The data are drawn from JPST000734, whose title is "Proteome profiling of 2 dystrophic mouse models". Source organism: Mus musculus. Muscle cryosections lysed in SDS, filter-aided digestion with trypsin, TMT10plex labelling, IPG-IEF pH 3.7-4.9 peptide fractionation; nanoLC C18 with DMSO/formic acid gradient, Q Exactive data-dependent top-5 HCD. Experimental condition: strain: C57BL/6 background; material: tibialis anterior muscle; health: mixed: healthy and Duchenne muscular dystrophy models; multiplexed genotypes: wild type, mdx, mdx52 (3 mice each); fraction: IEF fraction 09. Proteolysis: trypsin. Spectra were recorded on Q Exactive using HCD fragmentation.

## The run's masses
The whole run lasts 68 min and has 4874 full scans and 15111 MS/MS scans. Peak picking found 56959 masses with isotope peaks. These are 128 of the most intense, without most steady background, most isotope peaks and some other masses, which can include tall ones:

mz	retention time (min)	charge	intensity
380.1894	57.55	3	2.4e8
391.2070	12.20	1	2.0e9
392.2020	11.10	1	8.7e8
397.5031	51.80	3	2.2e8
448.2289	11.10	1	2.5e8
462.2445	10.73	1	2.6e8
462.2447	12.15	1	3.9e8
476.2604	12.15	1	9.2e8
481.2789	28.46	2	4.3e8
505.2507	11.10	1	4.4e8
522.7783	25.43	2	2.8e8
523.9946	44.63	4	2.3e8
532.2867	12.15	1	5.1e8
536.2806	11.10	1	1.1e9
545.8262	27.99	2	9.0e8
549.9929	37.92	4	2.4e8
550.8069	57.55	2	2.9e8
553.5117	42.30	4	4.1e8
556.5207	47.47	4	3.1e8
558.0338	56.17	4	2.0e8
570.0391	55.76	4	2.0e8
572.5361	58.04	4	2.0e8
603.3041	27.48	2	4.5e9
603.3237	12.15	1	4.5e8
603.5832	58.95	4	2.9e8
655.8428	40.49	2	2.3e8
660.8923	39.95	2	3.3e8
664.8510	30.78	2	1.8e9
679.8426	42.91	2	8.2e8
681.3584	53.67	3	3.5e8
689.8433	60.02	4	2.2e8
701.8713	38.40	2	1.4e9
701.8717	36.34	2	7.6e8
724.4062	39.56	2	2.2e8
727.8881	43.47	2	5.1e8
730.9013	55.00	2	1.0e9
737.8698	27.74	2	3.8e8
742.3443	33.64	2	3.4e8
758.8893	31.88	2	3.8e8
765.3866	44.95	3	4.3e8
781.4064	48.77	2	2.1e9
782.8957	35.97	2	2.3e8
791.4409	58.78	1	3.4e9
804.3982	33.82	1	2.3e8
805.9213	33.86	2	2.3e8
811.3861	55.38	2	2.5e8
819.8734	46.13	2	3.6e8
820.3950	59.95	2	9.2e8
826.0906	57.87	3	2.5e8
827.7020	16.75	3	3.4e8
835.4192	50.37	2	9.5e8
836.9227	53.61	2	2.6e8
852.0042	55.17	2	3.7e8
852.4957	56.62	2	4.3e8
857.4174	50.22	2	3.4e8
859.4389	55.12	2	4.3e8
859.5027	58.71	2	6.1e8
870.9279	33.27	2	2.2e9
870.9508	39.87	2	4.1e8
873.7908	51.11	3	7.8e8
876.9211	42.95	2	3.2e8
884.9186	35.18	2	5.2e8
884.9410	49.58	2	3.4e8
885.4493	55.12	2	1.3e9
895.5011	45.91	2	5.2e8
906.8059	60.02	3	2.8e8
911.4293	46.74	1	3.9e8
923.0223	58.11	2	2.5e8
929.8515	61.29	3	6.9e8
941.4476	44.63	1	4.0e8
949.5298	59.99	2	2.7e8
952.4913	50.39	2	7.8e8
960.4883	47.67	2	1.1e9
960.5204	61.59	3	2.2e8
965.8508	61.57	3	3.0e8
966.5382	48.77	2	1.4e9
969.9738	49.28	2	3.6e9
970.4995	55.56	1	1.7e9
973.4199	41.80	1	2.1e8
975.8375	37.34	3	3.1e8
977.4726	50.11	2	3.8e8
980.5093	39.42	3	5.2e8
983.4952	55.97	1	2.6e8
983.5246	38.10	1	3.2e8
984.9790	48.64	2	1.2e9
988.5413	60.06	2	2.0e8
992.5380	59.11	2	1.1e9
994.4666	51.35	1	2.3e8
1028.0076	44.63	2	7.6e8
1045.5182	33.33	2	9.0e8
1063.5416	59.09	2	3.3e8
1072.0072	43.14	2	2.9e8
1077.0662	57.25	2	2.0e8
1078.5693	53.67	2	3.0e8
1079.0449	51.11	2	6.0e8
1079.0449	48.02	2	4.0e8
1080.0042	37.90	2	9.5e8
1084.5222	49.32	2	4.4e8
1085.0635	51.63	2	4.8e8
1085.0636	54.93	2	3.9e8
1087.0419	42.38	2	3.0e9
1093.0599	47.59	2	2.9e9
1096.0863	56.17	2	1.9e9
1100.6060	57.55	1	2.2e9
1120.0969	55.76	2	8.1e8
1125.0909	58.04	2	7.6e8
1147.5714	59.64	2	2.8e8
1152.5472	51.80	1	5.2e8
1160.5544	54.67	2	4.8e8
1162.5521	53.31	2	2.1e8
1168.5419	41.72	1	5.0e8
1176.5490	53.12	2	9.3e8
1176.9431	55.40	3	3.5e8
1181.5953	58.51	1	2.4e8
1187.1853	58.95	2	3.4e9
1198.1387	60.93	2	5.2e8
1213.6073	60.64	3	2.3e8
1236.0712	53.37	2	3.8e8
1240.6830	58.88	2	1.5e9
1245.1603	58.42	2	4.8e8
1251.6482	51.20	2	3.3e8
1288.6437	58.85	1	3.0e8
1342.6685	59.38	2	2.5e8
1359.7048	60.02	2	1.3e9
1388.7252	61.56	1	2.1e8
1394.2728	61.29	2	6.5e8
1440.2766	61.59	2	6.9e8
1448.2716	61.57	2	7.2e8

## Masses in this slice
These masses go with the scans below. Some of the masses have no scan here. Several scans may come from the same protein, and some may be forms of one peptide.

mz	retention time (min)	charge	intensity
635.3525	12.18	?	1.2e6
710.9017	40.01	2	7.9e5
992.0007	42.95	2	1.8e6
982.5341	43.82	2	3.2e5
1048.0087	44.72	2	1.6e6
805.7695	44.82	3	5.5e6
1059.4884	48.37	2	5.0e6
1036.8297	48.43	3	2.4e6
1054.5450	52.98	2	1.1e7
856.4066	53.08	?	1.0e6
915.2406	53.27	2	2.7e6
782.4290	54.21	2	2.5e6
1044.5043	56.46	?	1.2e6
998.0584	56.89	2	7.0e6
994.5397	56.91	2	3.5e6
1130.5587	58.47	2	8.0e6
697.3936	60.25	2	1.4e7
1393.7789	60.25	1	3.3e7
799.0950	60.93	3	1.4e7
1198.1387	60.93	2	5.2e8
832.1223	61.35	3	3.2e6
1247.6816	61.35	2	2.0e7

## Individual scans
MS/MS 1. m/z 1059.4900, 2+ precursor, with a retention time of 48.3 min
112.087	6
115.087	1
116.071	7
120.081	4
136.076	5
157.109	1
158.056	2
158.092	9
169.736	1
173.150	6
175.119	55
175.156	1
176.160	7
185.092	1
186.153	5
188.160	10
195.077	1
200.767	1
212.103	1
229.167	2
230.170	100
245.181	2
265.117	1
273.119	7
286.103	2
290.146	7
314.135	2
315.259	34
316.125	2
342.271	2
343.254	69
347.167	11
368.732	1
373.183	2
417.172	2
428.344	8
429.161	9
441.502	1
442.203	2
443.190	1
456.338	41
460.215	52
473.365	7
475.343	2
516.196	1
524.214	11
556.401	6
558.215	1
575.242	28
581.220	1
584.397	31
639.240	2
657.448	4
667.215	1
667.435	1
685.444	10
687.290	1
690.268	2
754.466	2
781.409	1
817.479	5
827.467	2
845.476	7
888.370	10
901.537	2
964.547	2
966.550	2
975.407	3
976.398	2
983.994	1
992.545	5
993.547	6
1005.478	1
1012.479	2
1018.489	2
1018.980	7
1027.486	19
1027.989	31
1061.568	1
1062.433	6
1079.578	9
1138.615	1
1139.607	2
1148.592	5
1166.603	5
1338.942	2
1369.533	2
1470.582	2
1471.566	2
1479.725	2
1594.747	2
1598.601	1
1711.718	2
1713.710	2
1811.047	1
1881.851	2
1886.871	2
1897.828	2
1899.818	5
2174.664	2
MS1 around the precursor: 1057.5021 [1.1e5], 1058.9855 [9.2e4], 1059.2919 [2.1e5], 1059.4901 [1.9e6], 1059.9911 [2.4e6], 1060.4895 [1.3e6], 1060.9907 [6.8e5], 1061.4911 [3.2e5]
Marked peaks: y1 +R 175.119, y2 +D 290.146, y4 +SM[+15.9949] 524.214, y5 +D 639.240, y15 2+ 888.370, b1 +[+229.1629]-L 343.254, b2 +L 456.338, b3 +Q 584.397, b4 +T 685.444, b5 +C[+57.0215] 845.476, b6 +F 992.545, b7 +S 1079.578, b8 +S 1166.603, b11 +PTD 1479.725, y1-H2O 157.109, y1-NH3 158.092, y2-NH3 273.119, y3-CH4SO 373.183, y4-CH4SO 460.215, y5-CH4SO 575.242, y6-CH4SO 690.268, y9-CH4SO 975.407, y10-CH4SO 1062.433, y12-CH4SO 1369.533, y13-CH4SO 1470.582, y15-CH4SO 1711.718, b4-H2O 667.435, b5-H2O 827.467, b7-H2O 1061.568, b8-H2O 1148.592, a1 315.259, a2 428.344, a3 556.401, a4 657.448, a5 817.479, a6 964.547, a8 1138.615, parent-CH4SO 2+ 1027.486, int SP 185.092, int PTD 314.135, int PTDD 429.161, int PTDDS 516.196, R-NH3 immonium 112.087, F immonium 120.081, whole tag 230.170, parent-CH4SO 2+ isotope 1027.989
Sequence: [+229.1629]-LLQTC[+57.0215]FSSPTDDSM[+15.9949]DR (99%)
From: Hsp70-binding protein 1 (Hspbp1, Q99P31)

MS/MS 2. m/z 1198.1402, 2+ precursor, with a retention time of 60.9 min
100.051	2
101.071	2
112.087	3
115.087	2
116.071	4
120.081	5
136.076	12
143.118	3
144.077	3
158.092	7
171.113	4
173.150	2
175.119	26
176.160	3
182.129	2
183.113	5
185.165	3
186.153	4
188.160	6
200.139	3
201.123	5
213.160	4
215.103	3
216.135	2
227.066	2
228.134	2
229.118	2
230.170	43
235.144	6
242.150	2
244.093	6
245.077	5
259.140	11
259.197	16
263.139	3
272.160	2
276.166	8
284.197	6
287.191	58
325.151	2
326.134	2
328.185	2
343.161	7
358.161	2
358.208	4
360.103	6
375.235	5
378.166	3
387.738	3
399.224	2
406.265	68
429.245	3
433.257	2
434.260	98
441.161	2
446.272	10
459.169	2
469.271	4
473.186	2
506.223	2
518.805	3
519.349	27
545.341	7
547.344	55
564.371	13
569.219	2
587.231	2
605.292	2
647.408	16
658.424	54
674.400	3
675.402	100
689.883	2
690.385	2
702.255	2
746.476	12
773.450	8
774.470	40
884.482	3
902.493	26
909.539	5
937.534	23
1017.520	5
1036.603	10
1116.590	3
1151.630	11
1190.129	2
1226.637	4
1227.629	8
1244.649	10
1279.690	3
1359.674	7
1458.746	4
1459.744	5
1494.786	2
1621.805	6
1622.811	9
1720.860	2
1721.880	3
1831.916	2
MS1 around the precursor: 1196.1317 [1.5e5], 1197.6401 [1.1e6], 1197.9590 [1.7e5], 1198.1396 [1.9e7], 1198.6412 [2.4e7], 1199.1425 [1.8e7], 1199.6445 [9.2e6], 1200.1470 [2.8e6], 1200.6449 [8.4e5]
Marked peaks: y1 +R 175.119, y2 +T 276.166, y3 +V 375.235, y4 +A 446.272, y5 +V 545.341, y6 +I 658.424, y7 +D 773.450, y8 +E 902.493, y9 +D 1017.520, y10 +V 1116.590, y11 +Q 1244.649, y12 +D 1359.674, y13 +V 1458.746, y14 +Y 1621.805, y15 +V 1720.860, b1 +[+229.1629]-G 287.191, b2 +F 434.260, b3 +I 547.344, b4 +Q 675.402, b5 +V 774.470, b6 +Y 937.534, b7 +V 1036.603, b8 +D 1151.630, b9 +Q 1279.690, y1-NH3 158.092, y2-NH3 259.140, y3-NH3 358.208, y4-NH3 429.245, y8-H2O 884.482, y11-H2O 1226.637, y11-NH3 1227.629, y16-NH3 1831.916, a1 259.197, a2 406.265, a3 519.349, a4 647.408, a5 746.476, a6 909.539, int VA-CO 143.118, int VA 171.113, int VT-H2O 183.113, int IV-CO 185.165, int QV-CO 200.139, int VT 201.123, int IV 213.160, int VD 215.103, int DE-H2O 227.066, int QV 228.134, int DI 229.118, int VY-CO 235.144, int IQ 242.150, int DQ 244.093, int DE 245.077, int VY 263.139, int AVT 272.160, int IVA 284.197, int DIV 328.185, int VDQ 343.161, int EDI 358.161, int DED 360.103, int YVD 378.166, int DIVA 399.224, int VDED 459.169, int DEDI 473.186, int YVDQ 506.223, Q immonium 101.071, R-NH3 immonium 112.087, F immonium 120.081, Y immonium 136.076, whole tag 230.170, y13 isotope 1459.744, y14 isotope 1622.811
Sequence: [+229.1629]-GFIQVYVDQVDEDIVAVTR (99%)
From: Glycogen debranching enzyme (Agl, F8VPN4)

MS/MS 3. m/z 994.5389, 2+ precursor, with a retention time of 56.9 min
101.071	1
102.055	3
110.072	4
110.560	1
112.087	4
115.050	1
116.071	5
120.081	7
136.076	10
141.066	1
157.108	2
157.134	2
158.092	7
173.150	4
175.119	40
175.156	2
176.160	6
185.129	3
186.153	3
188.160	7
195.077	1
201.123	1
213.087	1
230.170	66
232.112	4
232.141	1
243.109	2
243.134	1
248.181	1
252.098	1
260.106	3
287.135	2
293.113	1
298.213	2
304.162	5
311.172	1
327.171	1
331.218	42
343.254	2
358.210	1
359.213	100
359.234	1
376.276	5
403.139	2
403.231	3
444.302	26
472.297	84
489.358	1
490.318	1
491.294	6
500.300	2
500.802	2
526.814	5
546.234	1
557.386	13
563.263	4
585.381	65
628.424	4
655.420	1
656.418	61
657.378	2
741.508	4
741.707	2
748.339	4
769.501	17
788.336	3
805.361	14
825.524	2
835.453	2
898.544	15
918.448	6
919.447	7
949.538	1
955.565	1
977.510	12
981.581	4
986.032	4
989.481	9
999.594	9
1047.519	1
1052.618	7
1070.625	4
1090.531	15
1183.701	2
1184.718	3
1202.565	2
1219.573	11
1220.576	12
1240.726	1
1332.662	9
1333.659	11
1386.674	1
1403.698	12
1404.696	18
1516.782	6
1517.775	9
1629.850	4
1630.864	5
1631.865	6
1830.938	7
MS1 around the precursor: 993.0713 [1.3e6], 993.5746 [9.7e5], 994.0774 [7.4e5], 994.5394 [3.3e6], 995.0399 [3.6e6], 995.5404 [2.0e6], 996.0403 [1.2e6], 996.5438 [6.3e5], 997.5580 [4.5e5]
Marked peaks: y1 +R 175.119, y2 +E 304.162, y3 +V 403.231, y4 +C[+57.0215] 563.263, y6 +GQ 748.339, y7 +G 805.361, y8 +L 918.448, y9 +A 989.481, y10 +T 1090.531, y11 +E 1219.573, y12 +L 1332.662, y13 +A 1403.698, y14 +L 1516.782, y15 +L 1629.850, b1 +[+229.1629]-E 359.213, b2 +L 472.297, b3 +L 585.381, b4 +A 656.418, b5 +L 769.501, b6 +E 898.544, b7 +T 999.594, b8 +A 1070.625, b9 +L 1183.701, b10 +G 1240.726, y1-H2O 157.108, y1-NH3 158.092, y2-NH3 287.135, y4-NH3 546.234, y7-NH3 788.336, y13-NH3 1386.674, b7-H2O 981.581, b8-H2O 1052.618, a1 331.218, a2 444.302, a3 557.386, a4 628.424, a5 741.508, parent-NH3 2+ 986.032, int GG 115.050, int LA-CO 157.134, int LA 185.129, int C[+57.0215]V-CO 232.112, int GGQ 243.109, int LE 243.134, int C[+57.0215]V 260.106, int LLA 298.213, int GGQC[+57.0215] 403.139, Q immonium 101.071, E immonium 102.055, R-NH3 immonium 112.087, whole tag 230.170, y8 isotope 919.447, y11 isotope 1220.576, y12 isotope 1333.659, y13 isotope 1404.696, y14 isotope 1517.775, y15 isotope 1630.864, y15 2nd isotope 1631.865
Sequence: [+229.1629]-ELLALETALGGQC[+57.0215]VER (99%)
From: Telethonin (Tcap, O70548)

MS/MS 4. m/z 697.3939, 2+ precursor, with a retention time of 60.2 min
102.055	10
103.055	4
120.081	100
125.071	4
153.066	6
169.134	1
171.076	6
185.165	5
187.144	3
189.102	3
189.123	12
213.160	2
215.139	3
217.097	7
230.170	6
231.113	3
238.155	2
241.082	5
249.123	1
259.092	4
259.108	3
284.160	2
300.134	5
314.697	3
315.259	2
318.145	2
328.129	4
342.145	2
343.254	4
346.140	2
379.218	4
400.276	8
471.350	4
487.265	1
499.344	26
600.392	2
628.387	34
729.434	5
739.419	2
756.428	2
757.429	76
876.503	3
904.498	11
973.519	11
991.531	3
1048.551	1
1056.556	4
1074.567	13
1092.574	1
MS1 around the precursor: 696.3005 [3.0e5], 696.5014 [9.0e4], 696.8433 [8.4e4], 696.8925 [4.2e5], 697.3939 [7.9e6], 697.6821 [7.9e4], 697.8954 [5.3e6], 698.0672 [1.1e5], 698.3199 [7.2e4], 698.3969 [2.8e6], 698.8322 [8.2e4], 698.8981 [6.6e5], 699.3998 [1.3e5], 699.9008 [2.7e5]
Marked peaks: y2 +VA 189.123, b1 +[+229.1629]-I 343.254, b2 +G 400.276, b3 +V 499.344, b4 +E 628.387, b5 +E 757.429, b6 +F 904.498, b7 +S 991.531, b8 +T 1092.574, b5-H2O 739.419, b7-H2O 973.519, b8-H2O 1074.567, a1 315.259, a3 471.350, a4 600.392, a5 729.434, a6 876.503, int LV-CO 185.165, int TL-CO 187.144, int LV 213.160, int TL 215.139, int EE-H2O 241.082, int EE 259.092, E immonium 102.055, F immonium 120.081, whole tag 230.170
Sequence: [+229.1629]-IGVEEFSTLVA (99%)
From: Parvalbumin alpha (Pvalb, P32848)

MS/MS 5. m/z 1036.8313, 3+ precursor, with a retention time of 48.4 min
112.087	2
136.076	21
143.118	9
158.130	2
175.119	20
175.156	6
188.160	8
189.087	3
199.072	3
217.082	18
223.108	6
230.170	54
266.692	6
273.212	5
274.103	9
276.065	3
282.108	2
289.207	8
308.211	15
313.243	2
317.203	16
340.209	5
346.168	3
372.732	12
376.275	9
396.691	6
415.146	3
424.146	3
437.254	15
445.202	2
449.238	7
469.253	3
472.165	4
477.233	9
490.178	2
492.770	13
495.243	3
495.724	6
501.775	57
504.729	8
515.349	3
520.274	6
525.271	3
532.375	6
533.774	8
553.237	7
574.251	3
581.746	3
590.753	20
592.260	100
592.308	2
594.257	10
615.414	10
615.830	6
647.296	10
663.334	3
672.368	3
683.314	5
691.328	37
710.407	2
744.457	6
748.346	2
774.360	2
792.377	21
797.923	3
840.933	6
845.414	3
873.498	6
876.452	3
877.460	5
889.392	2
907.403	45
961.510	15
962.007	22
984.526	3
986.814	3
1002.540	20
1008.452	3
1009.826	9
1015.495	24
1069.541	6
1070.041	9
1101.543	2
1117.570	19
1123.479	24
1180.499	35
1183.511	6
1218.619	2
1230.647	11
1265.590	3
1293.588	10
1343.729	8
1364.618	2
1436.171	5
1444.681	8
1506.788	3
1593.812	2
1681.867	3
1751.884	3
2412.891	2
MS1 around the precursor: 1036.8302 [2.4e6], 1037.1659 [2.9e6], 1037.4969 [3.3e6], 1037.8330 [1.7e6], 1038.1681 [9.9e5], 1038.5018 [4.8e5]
Marked peaks: y1 +R 175.119, y2 +K[+229.1629] 532.375, y2 2+ 266.692, y3 2+ +M[+15.9949] 340.209, y5 2+ +EE 469.253, y6 2+ +E 533.774, y17 2+ 1101.543, b1 +[+229.1629]-S 317.203, b2 +C[+57.0215] 477.233, b3 +D 592.260, b4 +V 691.328, b5 +T 792.377, b6 +D 907.403, b7 +T 1008.452, b8 +D 1123.479, b9 +G 1180.499, b10 +I 1293.588, b11 +A 1364.618, y2-NH3 515.349, y3-CH4SO 615.414, y3-CH4SO 2+ 308.211, y4-CH4SO 744.457, y5-CH4SO 873.498, y5-CH4SO 2+ 437.254, y6-CH4SO 1002.540, y6-CH4SO 2+ 501.775, y7-CH4SO 1117.570, y8-CH4SO 1230.647, y9-CH4SO 1343.729, y17-CH4SO 2+ 1069.541, b3-H2O 574.251, b5-H2O 774.360, b6-H2O 889.392, a1 289.207, a2 449.238, a4 663.334, a10 1265.590, parent-CH4SO 3+ 1015.495, int TDG 274.103, R-NH3 immonium 112.087, Y immonium 136.076, whole tag 230.170, y17-CH4SO 2+ isotope 1070.041
Sequence: [+229.1629]-SC[+57.0215]DVTDTDGIASSYLIDEEEM[+15.9949]K[+229.1629]R (99%)
From: Myomesin-1 (Myom1, Q62234)

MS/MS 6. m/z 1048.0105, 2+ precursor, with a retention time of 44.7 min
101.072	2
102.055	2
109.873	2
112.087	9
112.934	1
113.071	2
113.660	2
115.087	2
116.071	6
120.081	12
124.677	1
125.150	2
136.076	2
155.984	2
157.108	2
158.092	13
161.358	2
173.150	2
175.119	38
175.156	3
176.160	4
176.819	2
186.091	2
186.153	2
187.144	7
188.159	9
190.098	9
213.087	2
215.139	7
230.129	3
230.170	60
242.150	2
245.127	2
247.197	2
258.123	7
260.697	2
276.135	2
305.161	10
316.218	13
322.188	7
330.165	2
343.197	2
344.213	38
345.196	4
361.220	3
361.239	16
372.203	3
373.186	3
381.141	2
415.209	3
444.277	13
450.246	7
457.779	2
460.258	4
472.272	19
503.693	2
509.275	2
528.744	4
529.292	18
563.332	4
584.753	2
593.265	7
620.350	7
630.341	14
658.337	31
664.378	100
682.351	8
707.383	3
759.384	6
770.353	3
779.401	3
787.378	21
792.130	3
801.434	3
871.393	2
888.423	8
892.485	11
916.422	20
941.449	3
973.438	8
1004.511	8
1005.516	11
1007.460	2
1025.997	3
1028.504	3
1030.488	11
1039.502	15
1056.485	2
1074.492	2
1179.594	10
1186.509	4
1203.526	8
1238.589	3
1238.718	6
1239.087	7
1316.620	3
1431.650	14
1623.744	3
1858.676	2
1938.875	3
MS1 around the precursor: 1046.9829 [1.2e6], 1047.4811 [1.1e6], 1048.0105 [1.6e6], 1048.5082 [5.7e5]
Marked peaks: y1 +R 175.119, y2 +F 322.188, y3 +Q 450.246, y4 +L 563.332, y5 +T 664.378, y6 +D 779.401, y7 +I 892.485, y10 +GTE 1179.594, y14 1623.744, b1 +[+229.1629]-N 344.213, b2 +Q 472.272, b3 +G 529.292, b4 +E 658.337, b5 +E 787.378, b6 +E 916.422, b7 +G 973.438, b8 +T 1074.492, b9 +E 1203.526, b10 +I 1316.620, b11 +D 1431.650, y1-H2O 157.108, y1-NH3 158.092, y2-NH3 305.161, y8-NH3 1004.511, b5-NH3 770.353, b8-H2O 1056.485, b9-NH3 1186.509, a1 316.218, a2 444.277, a4 630.341, a5 759.384, a6 888.423, parent-NH3 2+ 1039.502, int TL-CO 187.144, int TL 215.139, int LQ 242.150, int QF 276.135, int IDT 330.165, int TLQ 343.197, Q immonium 101.072, E immonium 102.055, R-NH3 immonium 112.087, F immonium 120.081, whole tag 230.170
Sequence: [+229.1629]-NQGEEEGTEIDTLQFR (99%)
From: DNA-directed RNA polymerases I and III subunit RPAC1 (Polr1c, P52432)

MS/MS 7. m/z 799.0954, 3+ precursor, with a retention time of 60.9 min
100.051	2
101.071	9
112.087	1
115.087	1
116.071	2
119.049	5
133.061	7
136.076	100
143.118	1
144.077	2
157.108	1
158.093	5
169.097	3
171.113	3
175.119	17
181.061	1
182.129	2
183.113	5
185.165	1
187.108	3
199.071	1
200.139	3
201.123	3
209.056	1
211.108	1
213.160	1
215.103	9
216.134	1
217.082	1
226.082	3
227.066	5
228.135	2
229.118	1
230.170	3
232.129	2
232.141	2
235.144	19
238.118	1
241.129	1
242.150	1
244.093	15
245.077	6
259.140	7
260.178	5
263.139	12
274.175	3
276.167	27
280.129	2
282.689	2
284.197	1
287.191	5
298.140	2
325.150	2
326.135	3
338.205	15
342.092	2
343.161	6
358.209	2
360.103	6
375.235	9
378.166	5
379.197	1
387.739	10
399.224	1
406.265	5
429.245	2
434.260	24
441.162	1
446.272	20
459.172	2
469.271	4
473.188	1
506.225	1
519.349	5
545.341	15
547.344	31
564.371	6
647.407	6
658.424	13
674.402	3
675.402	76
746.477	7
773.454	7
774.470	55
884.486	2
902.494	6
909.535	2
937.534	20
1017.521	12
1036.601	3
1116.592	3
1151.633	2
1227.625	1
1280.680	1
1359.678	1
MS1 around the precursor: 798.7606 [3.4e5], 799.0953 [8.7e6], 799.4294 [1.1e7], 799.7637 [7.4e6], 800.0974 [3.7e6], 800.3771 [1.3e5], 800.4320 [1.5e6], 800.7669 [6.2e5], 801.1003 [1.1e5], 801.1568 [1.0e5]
Same neutral mass as scan 2, in a different charge state and at about the same time. Shared peaks include that scan's y4, y5, y6, y7, y8, y9, y10 and y12.
Marked peaks: y1 +R 175.119, y2 +T 276.167, y3 +V 375.235, y4 +A 446.272, y5 +V 545.341, y6 +I 658.424, y7 +D 773.454, y8 +E 902.494, y9 +D 1017.521, y10 +V 1116.592, y12 +DQ 1359.678, b1 +[+229.1629]-G 287.191, b2 +F 434.260, b3 +I 547.344, b4 +Q 675.402, b5 +V 774.470, b6 +Y 937.534, b7 +V 1036.601, b8 +D 1151.633, y1-H2O 157.108, y1-NH3 158.093, y2-NH3 259.140, y3-NH3 358.209, y4-NH3 429.245, y8-H2O 884.486, y11-NH3 1227.625, a2 406.265, a3 519.349, a4 647.407, a5 746.477, a6 909.535, int VA-CO 143.118, int VA 171.113, int VT-H2O 183.113, int IV-CO 185.165, int VD-CO 187.108, int QV-CO 200.139, int VT 201.123, int IV 213.160, int VD 215.103, int DE-CO 217.082, int DE-H2O 227.066, int QV 228.135, int DI 229.118, int VY-CO 235.144, int IQ 242.150, int DQ 244.093, int DE 245.077, int VY 263.139, int IVA 284.197, int DED-H2O 342.092, int VDQ 343.161, int DED 360.103, int YVD 378.166, int DIVA 399.224, int VDED 459.172, int DEDI 473.188, int YVDQ 506.225, Q immonium 101.071, R-NH3 immonium 112.087, Y immonium 136.076, whole tag 230.170
Sequence: [+229.1629]-GFIQVYVDQVDEDIVAVTR (99%)
From: Glycogen debranching enzyme (Agl, F8VPN4)

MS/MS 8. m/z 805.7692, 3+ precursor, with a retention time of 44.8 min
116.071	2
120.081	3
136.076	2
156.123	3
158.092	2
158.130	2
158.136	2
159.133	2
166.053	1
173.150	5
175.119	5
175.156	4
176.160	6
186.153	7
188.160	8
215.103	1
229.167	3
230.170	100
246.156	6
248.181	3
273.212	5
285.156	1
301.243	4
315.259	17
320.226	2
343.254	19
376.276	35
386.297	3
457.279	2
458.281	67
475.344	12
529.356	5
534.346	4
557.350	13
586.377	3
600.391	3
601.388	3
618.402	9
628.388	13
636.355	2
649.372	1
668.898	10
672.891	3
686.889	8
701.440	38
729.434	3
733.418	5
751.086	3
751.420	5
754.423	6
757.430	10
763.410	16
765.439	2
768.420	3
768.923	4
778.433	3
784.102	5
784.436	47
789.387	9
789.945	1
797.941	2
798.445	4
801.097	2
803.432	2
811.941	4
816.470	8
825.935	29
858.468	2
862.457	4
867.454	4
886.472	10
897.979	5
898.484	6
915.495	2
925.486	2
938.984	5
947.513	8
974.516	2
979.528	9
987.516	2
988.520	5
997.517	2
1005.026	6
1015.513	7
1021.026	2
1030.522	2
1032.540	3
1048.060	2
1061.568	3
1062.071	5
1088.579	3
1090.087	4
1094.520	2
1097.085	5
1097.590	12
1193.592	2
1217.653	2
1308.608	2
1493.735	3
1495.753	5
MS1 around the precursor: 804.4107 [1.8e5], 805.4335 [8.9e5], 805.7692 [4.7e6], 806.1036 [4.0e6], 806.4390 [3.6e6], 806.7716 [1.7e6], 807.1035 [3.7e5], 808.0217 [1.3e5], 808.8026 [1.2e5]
Marked peaks: y1 +K[+229.1629] 376.276, y2 +V 475.344, y3 +E[+14.0157] 618.402, y4 +M[+15.9949] 765.439, b1 +[+229.1629]-I 343.254, b2 +D 458.281, b3 +V 557.350, b4 +A 628.388, b5 +E 757.430, b6 +E 886.472, b7 +E 1015.513, b8 2+ +K[+229.1629] 686.889, b9 2+ +Y 768.420, b10 2+ +D 825.935, y3-H2O 600.391, y4-CH4SO 701.440, y5-CH4SO 816.470, y5-H2O 862.457, y6-CH4SO 979.528, a1 315.259, a3 529.356, a5 729.434, a7 987.516, parent-CH4SO 3+ 784.436, int K[+229.1629]YD 636.355, Y immonium 136.076, whole tag 230.170, b9 2+ isotope 768.923
Sequence: [+229.1629]-IDVAEEEK[+229.1629]YDM[+15.9949]E[+14.0157]VK[+229.1629] (90%)
From: Troponin I, fast skeletal muscle (Tnni2, P13412)

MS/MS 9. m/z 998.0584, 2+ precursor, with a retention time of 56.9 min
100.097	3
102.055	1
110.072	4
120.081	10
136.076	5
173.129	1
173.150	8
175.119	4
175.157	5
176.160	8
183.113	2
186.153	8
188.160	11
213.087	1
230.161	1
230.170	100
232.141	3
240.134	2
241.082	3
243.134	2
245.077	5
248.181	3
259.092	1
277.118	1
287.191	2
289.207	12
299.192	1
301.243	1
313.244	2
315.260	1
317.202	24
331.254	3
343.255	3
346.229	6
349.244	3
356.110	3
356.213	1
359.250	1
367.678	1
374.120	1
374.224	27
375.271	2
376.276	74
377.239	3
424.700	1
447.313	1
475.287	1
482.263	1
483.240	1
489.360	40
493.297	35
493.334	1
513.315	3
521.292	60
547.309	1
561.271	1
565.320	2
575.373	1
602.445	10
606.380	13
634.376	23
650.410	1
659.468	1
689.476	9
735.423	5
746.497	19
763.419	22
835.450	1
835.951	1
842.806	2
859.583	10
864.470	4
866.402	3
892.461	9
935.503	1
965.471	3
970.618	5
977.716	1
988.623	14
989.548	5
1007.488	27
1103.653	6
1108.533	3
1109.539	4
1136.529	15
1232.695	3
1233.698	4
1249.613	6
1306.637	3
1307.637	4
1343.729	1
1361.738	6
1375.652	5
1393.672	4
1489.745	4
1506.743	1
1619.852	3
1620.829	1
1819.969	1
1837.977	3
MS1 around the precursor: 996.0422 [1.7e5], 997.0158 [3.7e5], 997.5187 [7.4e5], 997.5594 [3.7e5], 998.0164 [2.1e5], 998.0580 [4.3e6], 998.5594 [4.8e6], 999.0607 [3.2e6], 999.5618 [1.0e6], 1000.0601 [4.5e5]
Marked peaks: y1 +K[+229.1629] 376.276, y2 +L 489.360, y3 +I 602.445, y4 +S 689.476, y5 +G 746.497, y6 +L 859.583, y7 +E 988.623, y8 +D 1103.653, y9 +E 1232.695, y10 +E 1361.738, b1 +[+229.1629]-S 317.202, b2 +G 374.224, b3 +F 521.292, b4 +I 634.376, b5 +E 763.419, b6 +E 892.461, b7 +D 1007.488, b8 +E 1136.529, b9 +L 1249.613, b10 +G 1306.637, b11 +S 1393.672, b12 +I 1506.743, y1-NH3 359.250, y7-H2O 970.618, y10-H2O 1343.729, b2-H2O 356.213, b11-H2O 1375.652, a1 289.207, a2 346.229, a3 493.297, a4 606.380, a5 735.423, a6 864.470, a8 1108.533, parent-NH3 2+ 989.548, int EE-H2O 241.082, int IE 243.134, int ED 245.077, int EE 259.092, int EED-H2O 356.110, int EED 374.120, E immonium 102.055, F immonium 120.081, whole tag 230.170, y9 isotope 1233.698, b10 isotope 1307.637
Sequence: [+229.1629]-SGFIEEDELGSILK[+229.1629] (99%)
From: Parvalbumin alpha (Pvalb, P32848)

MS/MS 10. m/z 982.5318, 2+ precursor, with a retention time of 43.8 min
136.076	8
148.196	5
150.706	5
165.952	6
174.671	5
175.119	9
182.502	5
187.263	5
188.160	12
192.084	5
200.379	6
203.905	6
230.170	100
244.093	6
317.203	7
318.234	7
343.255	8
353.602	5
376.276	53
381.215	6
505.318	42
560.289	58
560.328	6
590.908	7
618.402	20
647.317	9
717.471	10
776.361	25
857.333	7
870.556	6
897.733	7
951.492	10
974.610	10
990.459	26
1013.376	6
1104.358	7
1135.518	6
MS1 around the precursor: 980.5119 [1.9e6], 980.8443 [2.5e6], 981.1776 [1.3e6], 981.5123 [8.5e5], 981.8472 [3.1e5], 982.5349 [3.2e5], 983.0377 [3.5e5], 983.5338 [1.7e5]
Marked peaks: y1 +K[+229.1629] 376.276, y2 +E 505.318, y3 +I 618.402, y4 +V 717.471, y7 +SGI 974.610, b1 +[+229.1629]-S 317.203, b3 +QD 560.289, b4 +S 647.317, b5 +E 776.361, b7 +VD 990.459, y6-NH3 870.556, int QD 244.093, whole tag 230.170
Sequence: [+229.1629]-SQDSEVDSGIVIEK[+229.1629] (99%)
From: Two pore calcium channel protein 1 (Tpcn1, Q9EQJ0)

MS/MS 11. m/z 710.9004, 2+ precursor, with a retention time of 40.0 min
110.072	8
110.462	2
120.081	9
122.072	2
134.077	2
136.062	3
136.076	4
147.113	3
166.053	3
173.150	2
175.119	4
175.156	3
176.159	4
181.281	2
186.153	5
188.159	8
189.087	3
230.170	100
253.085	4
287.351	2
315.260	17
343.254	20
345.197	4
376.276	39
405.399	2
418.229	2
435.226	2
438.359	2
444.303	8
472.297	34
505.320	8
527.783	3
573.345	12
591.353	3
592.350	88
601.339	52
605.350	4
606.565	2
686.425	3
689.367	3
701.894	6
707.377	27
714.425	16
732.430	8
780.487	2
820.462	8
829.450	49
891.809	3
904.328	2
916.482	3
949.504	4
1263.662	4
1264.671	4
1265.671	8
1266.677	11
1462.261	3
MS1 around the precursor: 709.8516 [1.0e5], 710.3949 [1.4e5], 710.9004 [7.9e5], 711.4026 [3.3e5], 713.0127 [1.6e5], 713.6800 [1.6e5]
Marked peaks: y1 +K[+229.1629] 376.276, y2 +E 505.320, y3 +S 592.350, y4 +N[+0.9840] 707.377, y5 +L 820.462, y6 +E 949.504, b1 +[+229.1629]-L 343.254, b2 +E 472.297, b3 +E 601.339, b4 +L 714.425, b5 +N[+0.9840] 829.450, b6 +S 916.482, y4-H2O 689.367, a1 315.260, a2 444.303, a3 573.345, a4 686.425, parent-H2O 2+ 701.894, whole tag 230.170
Sequence: [+229.1629]-LEELN[+0.9840]SEK[+229.1629] (99%)
From: Glycogen debranching enzyme (Agl, F8VPN4)

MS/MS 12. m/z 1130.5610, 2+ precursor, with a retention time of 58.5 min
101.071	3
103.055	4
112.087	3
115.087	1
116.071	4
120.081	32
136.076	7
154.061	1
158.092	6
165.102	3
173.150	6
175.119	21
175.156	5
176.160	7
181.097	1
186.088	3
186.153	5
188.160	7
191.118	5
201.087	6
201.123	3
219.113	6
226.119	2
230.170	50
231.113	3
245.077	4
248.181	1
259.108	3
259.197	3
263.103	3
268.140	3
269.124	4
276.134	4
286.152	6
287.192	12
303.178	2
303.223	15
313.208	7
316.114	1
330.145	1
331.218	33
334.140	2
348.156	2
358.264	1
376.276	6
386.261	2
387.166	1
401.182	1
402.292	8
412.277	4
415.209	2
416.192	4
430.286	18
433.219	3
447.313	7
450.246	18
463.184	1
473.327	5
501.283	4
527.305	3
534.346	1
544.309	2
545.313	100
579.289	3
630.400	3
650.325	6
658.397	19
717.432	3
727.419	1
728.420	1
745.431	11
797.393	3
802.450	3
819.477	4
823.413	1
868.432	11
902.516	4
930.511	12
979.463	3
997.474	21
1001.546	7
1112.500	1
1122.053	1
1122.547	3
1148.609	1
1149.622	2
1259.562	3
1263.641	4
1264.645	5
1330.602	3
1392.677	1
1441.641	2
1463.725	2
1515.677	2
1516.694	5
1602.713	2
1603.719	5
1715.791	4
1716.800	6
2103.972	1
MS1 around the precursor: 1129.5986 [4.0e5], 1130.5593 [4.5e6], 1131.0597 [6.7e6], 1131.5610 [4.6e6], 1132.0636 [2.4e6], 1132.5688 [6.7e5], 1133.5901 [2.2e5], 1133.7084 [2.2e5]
Marked peaks: y1 +R 175.119, y2 +Q 303.178, y3 +F 450.246, y4 +E 579.289, y5 +A 650.325, y6 +F 797.393, y7 +A 868.432, y8 +E 997.474, y9 +D 1112.500, y10 +F 1259.562, y11 +A 1330.602, y13 +GQ 1515.677, y14 +S 1602.713, y15 +L 1715.791, b1 +[+229.1629]-T 331.218, b2 +V 430.286, b3 +D 545.313, b4 +L 658.397, b5 +S 745.431, b6 +G 802.450, b7 +Q 930.511, b8 +A 1001.546, b9 +F 1148.609, b10 +D 1263.641, b11 +E 1392.677, b12 +A 1463.725, y1-NH3 158.092, y2-NH3 286.152, y3-NH3 433.219, y8-H2O 979.463, y12-NH3 1441.641, b2-H2O 412.277, b3-H2O 527.305, b5-H2O 727.419, a1 303.223, a2 402.292, a4 630.400, a5 717.432, a7 902.516, parent-NH3 2+ 1122.053, int GQ 186.088, int AF-CO 191.118, int EA 201.087, int LS 201.123, int AF 219.113, int DE 245.077, int FD 263.103, int FQ 276.134, int DEA 316.114, int EAF-H2O 330.145, int AFD 334.140, int EAF 348.156, int AFDE 463.184, Q immonium 101.071, R-NH3 immonium 112.087, F immonium 120.081, whole tag 230.170, parent-NH3 2+ isotope 1122.547, b10 isotope 1264.645, y15 isotope 1716.800
Sequence: [+229.1629]-TVDLSGQAFDEAFAEFQR (99%)
From: Myomesin-1 (Myom1, Q62234)

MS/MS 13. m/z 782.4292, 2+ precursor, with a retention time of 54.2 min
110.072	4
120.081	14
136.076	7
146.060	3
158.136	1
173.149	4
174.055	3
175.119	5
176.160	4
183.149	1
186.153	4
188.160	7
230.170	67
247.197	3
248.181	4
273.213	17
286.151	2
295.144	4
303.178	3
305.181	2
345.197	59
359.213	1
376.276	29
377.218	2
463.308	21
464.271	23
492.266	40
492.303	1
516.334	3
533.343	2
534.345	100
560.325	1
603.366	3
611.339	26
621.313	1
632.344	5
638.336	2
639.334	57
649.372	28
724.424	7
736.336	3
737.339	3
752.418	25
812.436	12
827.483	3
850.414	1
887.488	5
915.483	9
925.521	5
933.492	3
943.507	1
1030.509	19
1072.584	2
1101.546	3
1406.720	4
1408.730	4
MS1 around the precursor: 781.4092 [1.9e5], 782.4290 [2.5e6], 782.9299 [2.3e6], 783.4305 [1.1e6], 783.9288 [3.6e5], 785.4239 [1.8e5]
Marked peaks: y1 +K[+229.1629] 376.276, y2 +S 463.308, y3 +A 534.345, y4 +N[+0.9840] 649.372, y5 +Y 812.436, y6 +L 925.521, y7 +F 1072.584, b1 +[+229.1629]-D 345.197, b2 +F 492.266, b3 +F 639.334, b4 +L 752.418, b5 +Y 915.483, b6 +N[+0.9840] 1030.509, b7 +A 1101.546, y3-H2O 516.334, y4-NH3 632.344, a2 464.271, a3 611.339, a4 724.424, a5 887.488, int FF 295.144, F immonium 120.081, Y immonium 136.076, whole tag 230.170
Sequence: [+229.1629]-DFFLYN[+0.9840]ASK[+229.1629] (99%)
From: Calpain-3 (Capn3, Q64691)

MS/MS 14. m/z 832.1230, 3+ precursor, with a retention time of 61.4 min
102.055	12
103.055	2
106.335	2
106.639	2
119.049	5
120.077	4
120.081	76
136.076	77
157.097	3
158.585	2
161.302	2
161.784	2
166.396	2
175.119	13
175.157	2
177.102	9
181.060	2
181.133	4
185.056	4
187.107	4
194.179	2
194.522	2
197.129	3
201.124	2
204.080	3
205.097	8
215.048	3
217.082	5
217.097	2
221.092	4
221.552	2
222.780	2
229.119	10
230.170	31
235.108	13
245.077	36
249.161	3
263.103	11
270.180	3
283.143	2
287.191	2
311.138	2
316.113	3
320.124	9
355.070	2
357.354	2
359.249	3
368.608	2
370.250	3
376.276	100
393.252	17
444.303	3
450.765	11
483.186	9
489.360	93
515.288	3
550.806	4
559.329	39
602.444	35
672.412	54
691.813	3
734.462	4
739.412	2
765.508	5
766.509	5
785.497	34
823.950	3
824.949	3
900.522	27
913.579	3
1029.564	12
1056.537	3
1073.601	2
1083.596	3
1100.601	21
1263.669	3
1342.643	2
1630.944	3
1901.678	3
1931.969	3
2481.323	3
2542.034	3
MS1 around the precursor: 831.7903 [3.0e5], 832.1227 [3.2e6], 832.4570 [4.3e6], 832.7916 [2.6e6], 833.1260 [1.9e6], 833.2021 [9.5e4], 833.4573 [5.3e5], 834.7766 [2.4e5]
Marked peaks: y1 +K[+229.1629] 376.276, y2 +L 489.360, y3 +I 602.444, y4 +Y 765.508, b2 +[+229.1629]-TL 444.303, b3 +D 559.329, b4 +L 672.412, b5 +I 785.497, b6 +D 900.522, b7 +E 1029.564, b8 +A 1100.601, b9 +Y 1263.669, y1-NH3 359.249, int GF-CO 177.102, int LD-CO 201.124, int GF 205.097, int DE-CO 217.082, int YG 221.092, int LD 229.119, int AY 235.108, int DE 245.077, int FD 263.103, int FY-CO 283.143, int FY 311.138, int DEA 316.113, int GFD 320.124, int YGFD 483.186, E immonium 102.055, F immonium 120.081, Y immonium 136.076, whole tag 230.170, y4 isotope 766.509
Sequence: [+229.1629]-TLDLIDEAYGFDFYILK[+229.1629] (99%)
From: Large ribosomal subunit protein bL28m (Mrpl28, Q9D1B9)

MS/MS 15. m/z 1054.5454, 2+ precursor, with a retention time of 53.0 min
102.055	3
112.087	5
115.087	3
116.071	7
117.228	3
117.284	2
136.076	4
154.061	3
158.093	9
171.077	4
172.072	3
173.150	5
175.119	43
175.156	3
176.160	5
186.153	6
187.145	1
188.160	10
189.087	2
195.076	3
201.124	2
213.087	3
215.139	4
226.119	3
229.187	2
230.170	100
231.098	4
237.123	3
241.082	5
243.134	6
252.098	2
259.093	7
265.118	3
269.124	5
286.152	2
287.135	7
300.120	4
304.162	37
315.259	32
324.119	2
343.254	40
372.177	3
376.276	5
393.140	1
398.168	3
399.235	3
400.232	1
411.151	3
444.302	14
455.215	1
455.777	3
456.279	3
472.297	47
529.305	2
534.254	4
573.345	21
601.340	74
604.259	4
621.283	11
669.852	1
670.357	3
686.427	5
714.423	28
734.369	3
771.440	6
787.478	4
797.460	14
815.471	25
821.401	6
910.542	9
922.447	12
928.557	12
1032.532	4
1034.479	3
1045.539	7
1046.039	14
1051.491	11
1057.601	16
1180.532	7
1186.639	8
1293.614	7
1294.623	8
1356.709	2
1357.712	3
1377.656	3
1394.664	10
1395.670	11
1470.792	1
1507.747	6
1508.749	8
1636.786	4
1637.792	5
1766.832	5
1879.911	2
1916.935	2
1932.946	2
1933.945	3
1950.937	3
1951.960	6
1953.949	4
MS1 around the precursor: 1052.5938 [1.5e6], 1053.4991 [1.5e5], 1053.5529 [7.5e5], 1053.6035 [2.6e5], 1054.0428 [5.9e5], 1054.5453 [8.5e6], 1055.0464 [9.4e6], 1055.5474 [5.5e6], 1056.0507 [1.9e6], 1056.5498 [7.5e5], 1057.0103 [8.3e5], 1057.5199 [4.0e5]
Marked peaks: y1 +R 175.119, y2 +E 304.162, y4 +TE 534.254, y5 +S 621.283, y6 +I 734.369, y7 +S 821.401, y8 +T 922.447, y9 +E 1051.491, y10 +E 1180.532, y11 +L 1293.614, y12 +T 1394.664, y13 +L 1507.747, y14 +E 1636.786, b1 +[+229.1629]-L 343.254, b2 +E 472.297, b3 +E 601.340, b4 +L 714.423, b5 +T 815.471, b6 +L 928.557, b7 +E 1057.601, b8 +E 1186.639, y1-NH3 158.093, y2-H2O 286.152, y2-NH3 287.135, y5-NH3 604.259, b5-H2O 797.460, b6-H2O 910.542, b10-H2O 1356.709, a1 315.259, a2 444.302, a3 573.345, a4 686.427, a5 787.478, parent-H2O 2+ 1045.539, parent-NH3 2+ 1046.039, int TS-H2O 171.077, int LT-CO 187.145, int TS 189.087, int SI 201.124, int ET-H2O 213.087, int LT 215.139, int ET 231.098, int EE-H2O 241.082, int EL 243.134, int EE 259.093, int EEL 372.177, E immonium 102.055, R-NH3 immonium 112.087, whole tag 230.170, y11 isotope 1294.623, b10-H2O isotope 1357.712, y12 isotope 1395.670, y13 isotope 1508.749, y14 isotope 1637.792
Sequence: [+229.1629]-LEELTLEETSISTEER (99%)
From: N-alpha-acetyltransferase 25, NatB auxiliary subunit (Naa25, Q8BWZ3)

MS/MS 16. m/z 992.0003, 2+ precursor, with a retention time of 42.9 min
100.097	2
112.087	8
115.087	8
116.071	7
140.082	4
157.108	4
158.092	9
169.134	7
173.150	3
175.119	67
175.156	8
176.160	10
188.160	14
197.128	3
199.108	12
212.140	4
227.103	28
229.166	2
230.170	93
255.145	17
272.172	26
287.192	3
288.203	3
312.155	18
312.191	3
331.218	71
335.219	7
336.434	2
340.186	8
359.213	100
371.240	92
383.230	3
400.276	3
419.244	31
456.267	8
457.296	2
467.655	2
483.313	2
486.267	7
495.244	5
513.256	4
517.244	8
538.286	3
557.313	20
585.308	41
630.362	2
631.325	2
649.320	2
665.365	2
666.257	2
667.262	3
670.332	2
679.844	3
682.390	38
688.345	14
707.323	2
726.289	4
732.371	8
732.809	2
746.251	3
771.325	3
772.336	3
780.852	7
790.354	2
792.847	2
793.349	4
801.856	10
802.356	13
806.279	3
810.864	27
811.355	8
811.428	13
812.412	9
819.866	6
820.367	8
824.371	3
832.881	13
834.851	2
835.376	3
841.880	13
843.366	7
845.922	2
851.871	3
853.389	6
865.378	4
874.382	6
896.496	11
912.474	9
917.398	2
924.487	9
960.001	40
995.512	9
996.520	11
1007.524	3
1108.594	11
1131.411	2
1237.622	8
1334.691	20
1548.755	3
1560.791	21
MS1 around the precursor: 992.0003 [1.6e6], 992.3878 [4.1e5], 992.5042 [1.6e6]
Marked peaks: y1 +R 175.119, y2 +P 272.172, y3 +V 371.240, y4 +D 486.267, y6 +PV 682.390, y7 +E 811.428, y8 +T 912.474, b1 +[+229.1629]-E 359.213, b2 +P 456.267, b3 +E 585.308, b6 +PEI 924.487, y1-H2O 157.108, y1-NH3 158.092, y2-NH3 255.145, y6-NH3 665.365, y9-CH4SO 995.512, y10-CH4SO 1108.594, y12-CH4SO 1334.691, y14-CH4SO 1560.791, b7-CH4SO 1007.524, b9-CH4SO 1237.622, b12-CH4SO 1548.755, a1 331.218, a3 557.313, a6 896.496, parent-CH4SO 2+ 960.001, int PV-CO 169.134, int PV 197.128, int PE-CO 199.108, int PE 227.103, int PVD 312.155, int PEI 340.186, R-NH3 immonium 112.087, whole tag 230.170
Sequence: [+229.1629]-EPEPEIM[+15.9949]TEPVDVPR (99%)
From: Ankyrin repeat domain-containing protein 1 (Ankrd1, Q9CR42)

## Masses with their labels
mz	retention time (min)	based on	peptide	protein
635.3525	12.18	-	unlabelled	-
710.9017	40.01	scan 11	[+229.1629]-LEELN[+0.9840]SEK[+229.1629]	Agl
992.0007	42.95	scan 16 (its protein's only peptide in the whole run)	[+229.1629]-EPEPEIM[+15.9949]TEPVDVPR	Ankrd1 (rests on one peptide)
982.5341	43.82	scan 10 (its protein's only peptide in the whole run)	[+229.1629]-SQDSEVDSGIVIEK[+229.1629]	Tpcn1 (rests on one peptide)
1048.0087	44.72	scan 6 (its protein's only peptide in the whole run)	[+229.1629]-NQGEEEGTEIDTLQFR	Polr1c (rests on one peptide)
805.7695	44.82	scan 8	[+229.1629]-IDVAEEEK[+229.1629]YDM[+15.9949]E[+14.0157]VK[+229.1629]	Tnni2
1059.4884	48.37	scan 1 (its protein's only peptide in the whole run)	[+229.1629]-LLQTC[+57.0215]FSSPTDDSM[+15.9949]DR	Hspbp1 (rests on one peptide)
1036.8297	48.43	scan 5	[+229.1629]-SC[+57.0215]DVTDTDGIASSYLIDEEEM[+15.9949]K[+229.1629]R	Myom1
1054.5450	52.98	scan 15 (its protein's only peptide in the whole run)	[+229.1629]-LEELTLEETSISTEER	Naa25 (rests on one peptide)
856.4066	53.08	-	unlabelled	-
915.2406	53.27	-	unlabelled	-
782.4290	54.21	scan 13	[+229.1629]-DFFLYN[+0.9840]ASK[+229.1629]	Capn3
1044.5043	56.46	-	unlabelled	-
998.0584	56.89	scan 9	[+229.1629]-SGFIEEDELGSILK[+229.1629]	Pvalb
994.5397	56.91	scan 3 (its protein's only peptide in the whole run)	[+229.1629]-ELLALETALGGQC[+57.0215]VER	Tcap (rests on one peptide)
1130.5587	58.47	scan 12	[+229.1629]-TVDLSGQAFDEAFAEFQR	Myom1
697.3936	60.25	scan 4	[+229.1629]-IGVEEFSTLVA	Pvalb
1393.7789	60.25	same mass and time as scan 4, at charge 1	[+229.1629]-IGVEEFSTLVA	Pvalb
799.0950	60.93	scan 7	[+229.1629]-GFIQVYVDQVDEDIVAVTR	Agl
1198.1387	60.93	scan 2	[+229.1629]-GFIQVYVDQVDEDIVAVTR	Agl
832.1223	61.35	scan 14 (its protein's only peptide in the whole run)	[+229.1629]-TLDLIDEAYGFDFYILK[+229.1629]	Mrpl28 (rests on one peptide)
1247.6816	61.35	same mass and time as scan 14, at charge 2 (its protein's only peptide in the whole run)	[+229.1629]-TLDLIDEAYGFDFYILK[+229.1629]	Mrpl28 (rests on one peptide)

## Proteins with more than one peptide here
- Scans 2, 7 and 11: 2 peptides of Glycogen debranching enzyme (Agl, F8VPN4). These scans cover residues 378-385 and 716-734 of its 1532 residues.
- Scans 4 and 9: 2 peptides of Parvalbumin alpha (Pvalb, P32848). These scans cover residues 56-69 and 98-108 of its 110 residues.
- Scans 5 and 12: 2 peptides of Myomesin-1 (Myom1, Q62234). These scans cover residues 1191-1213 and 1525-1542 of its 1667 residues.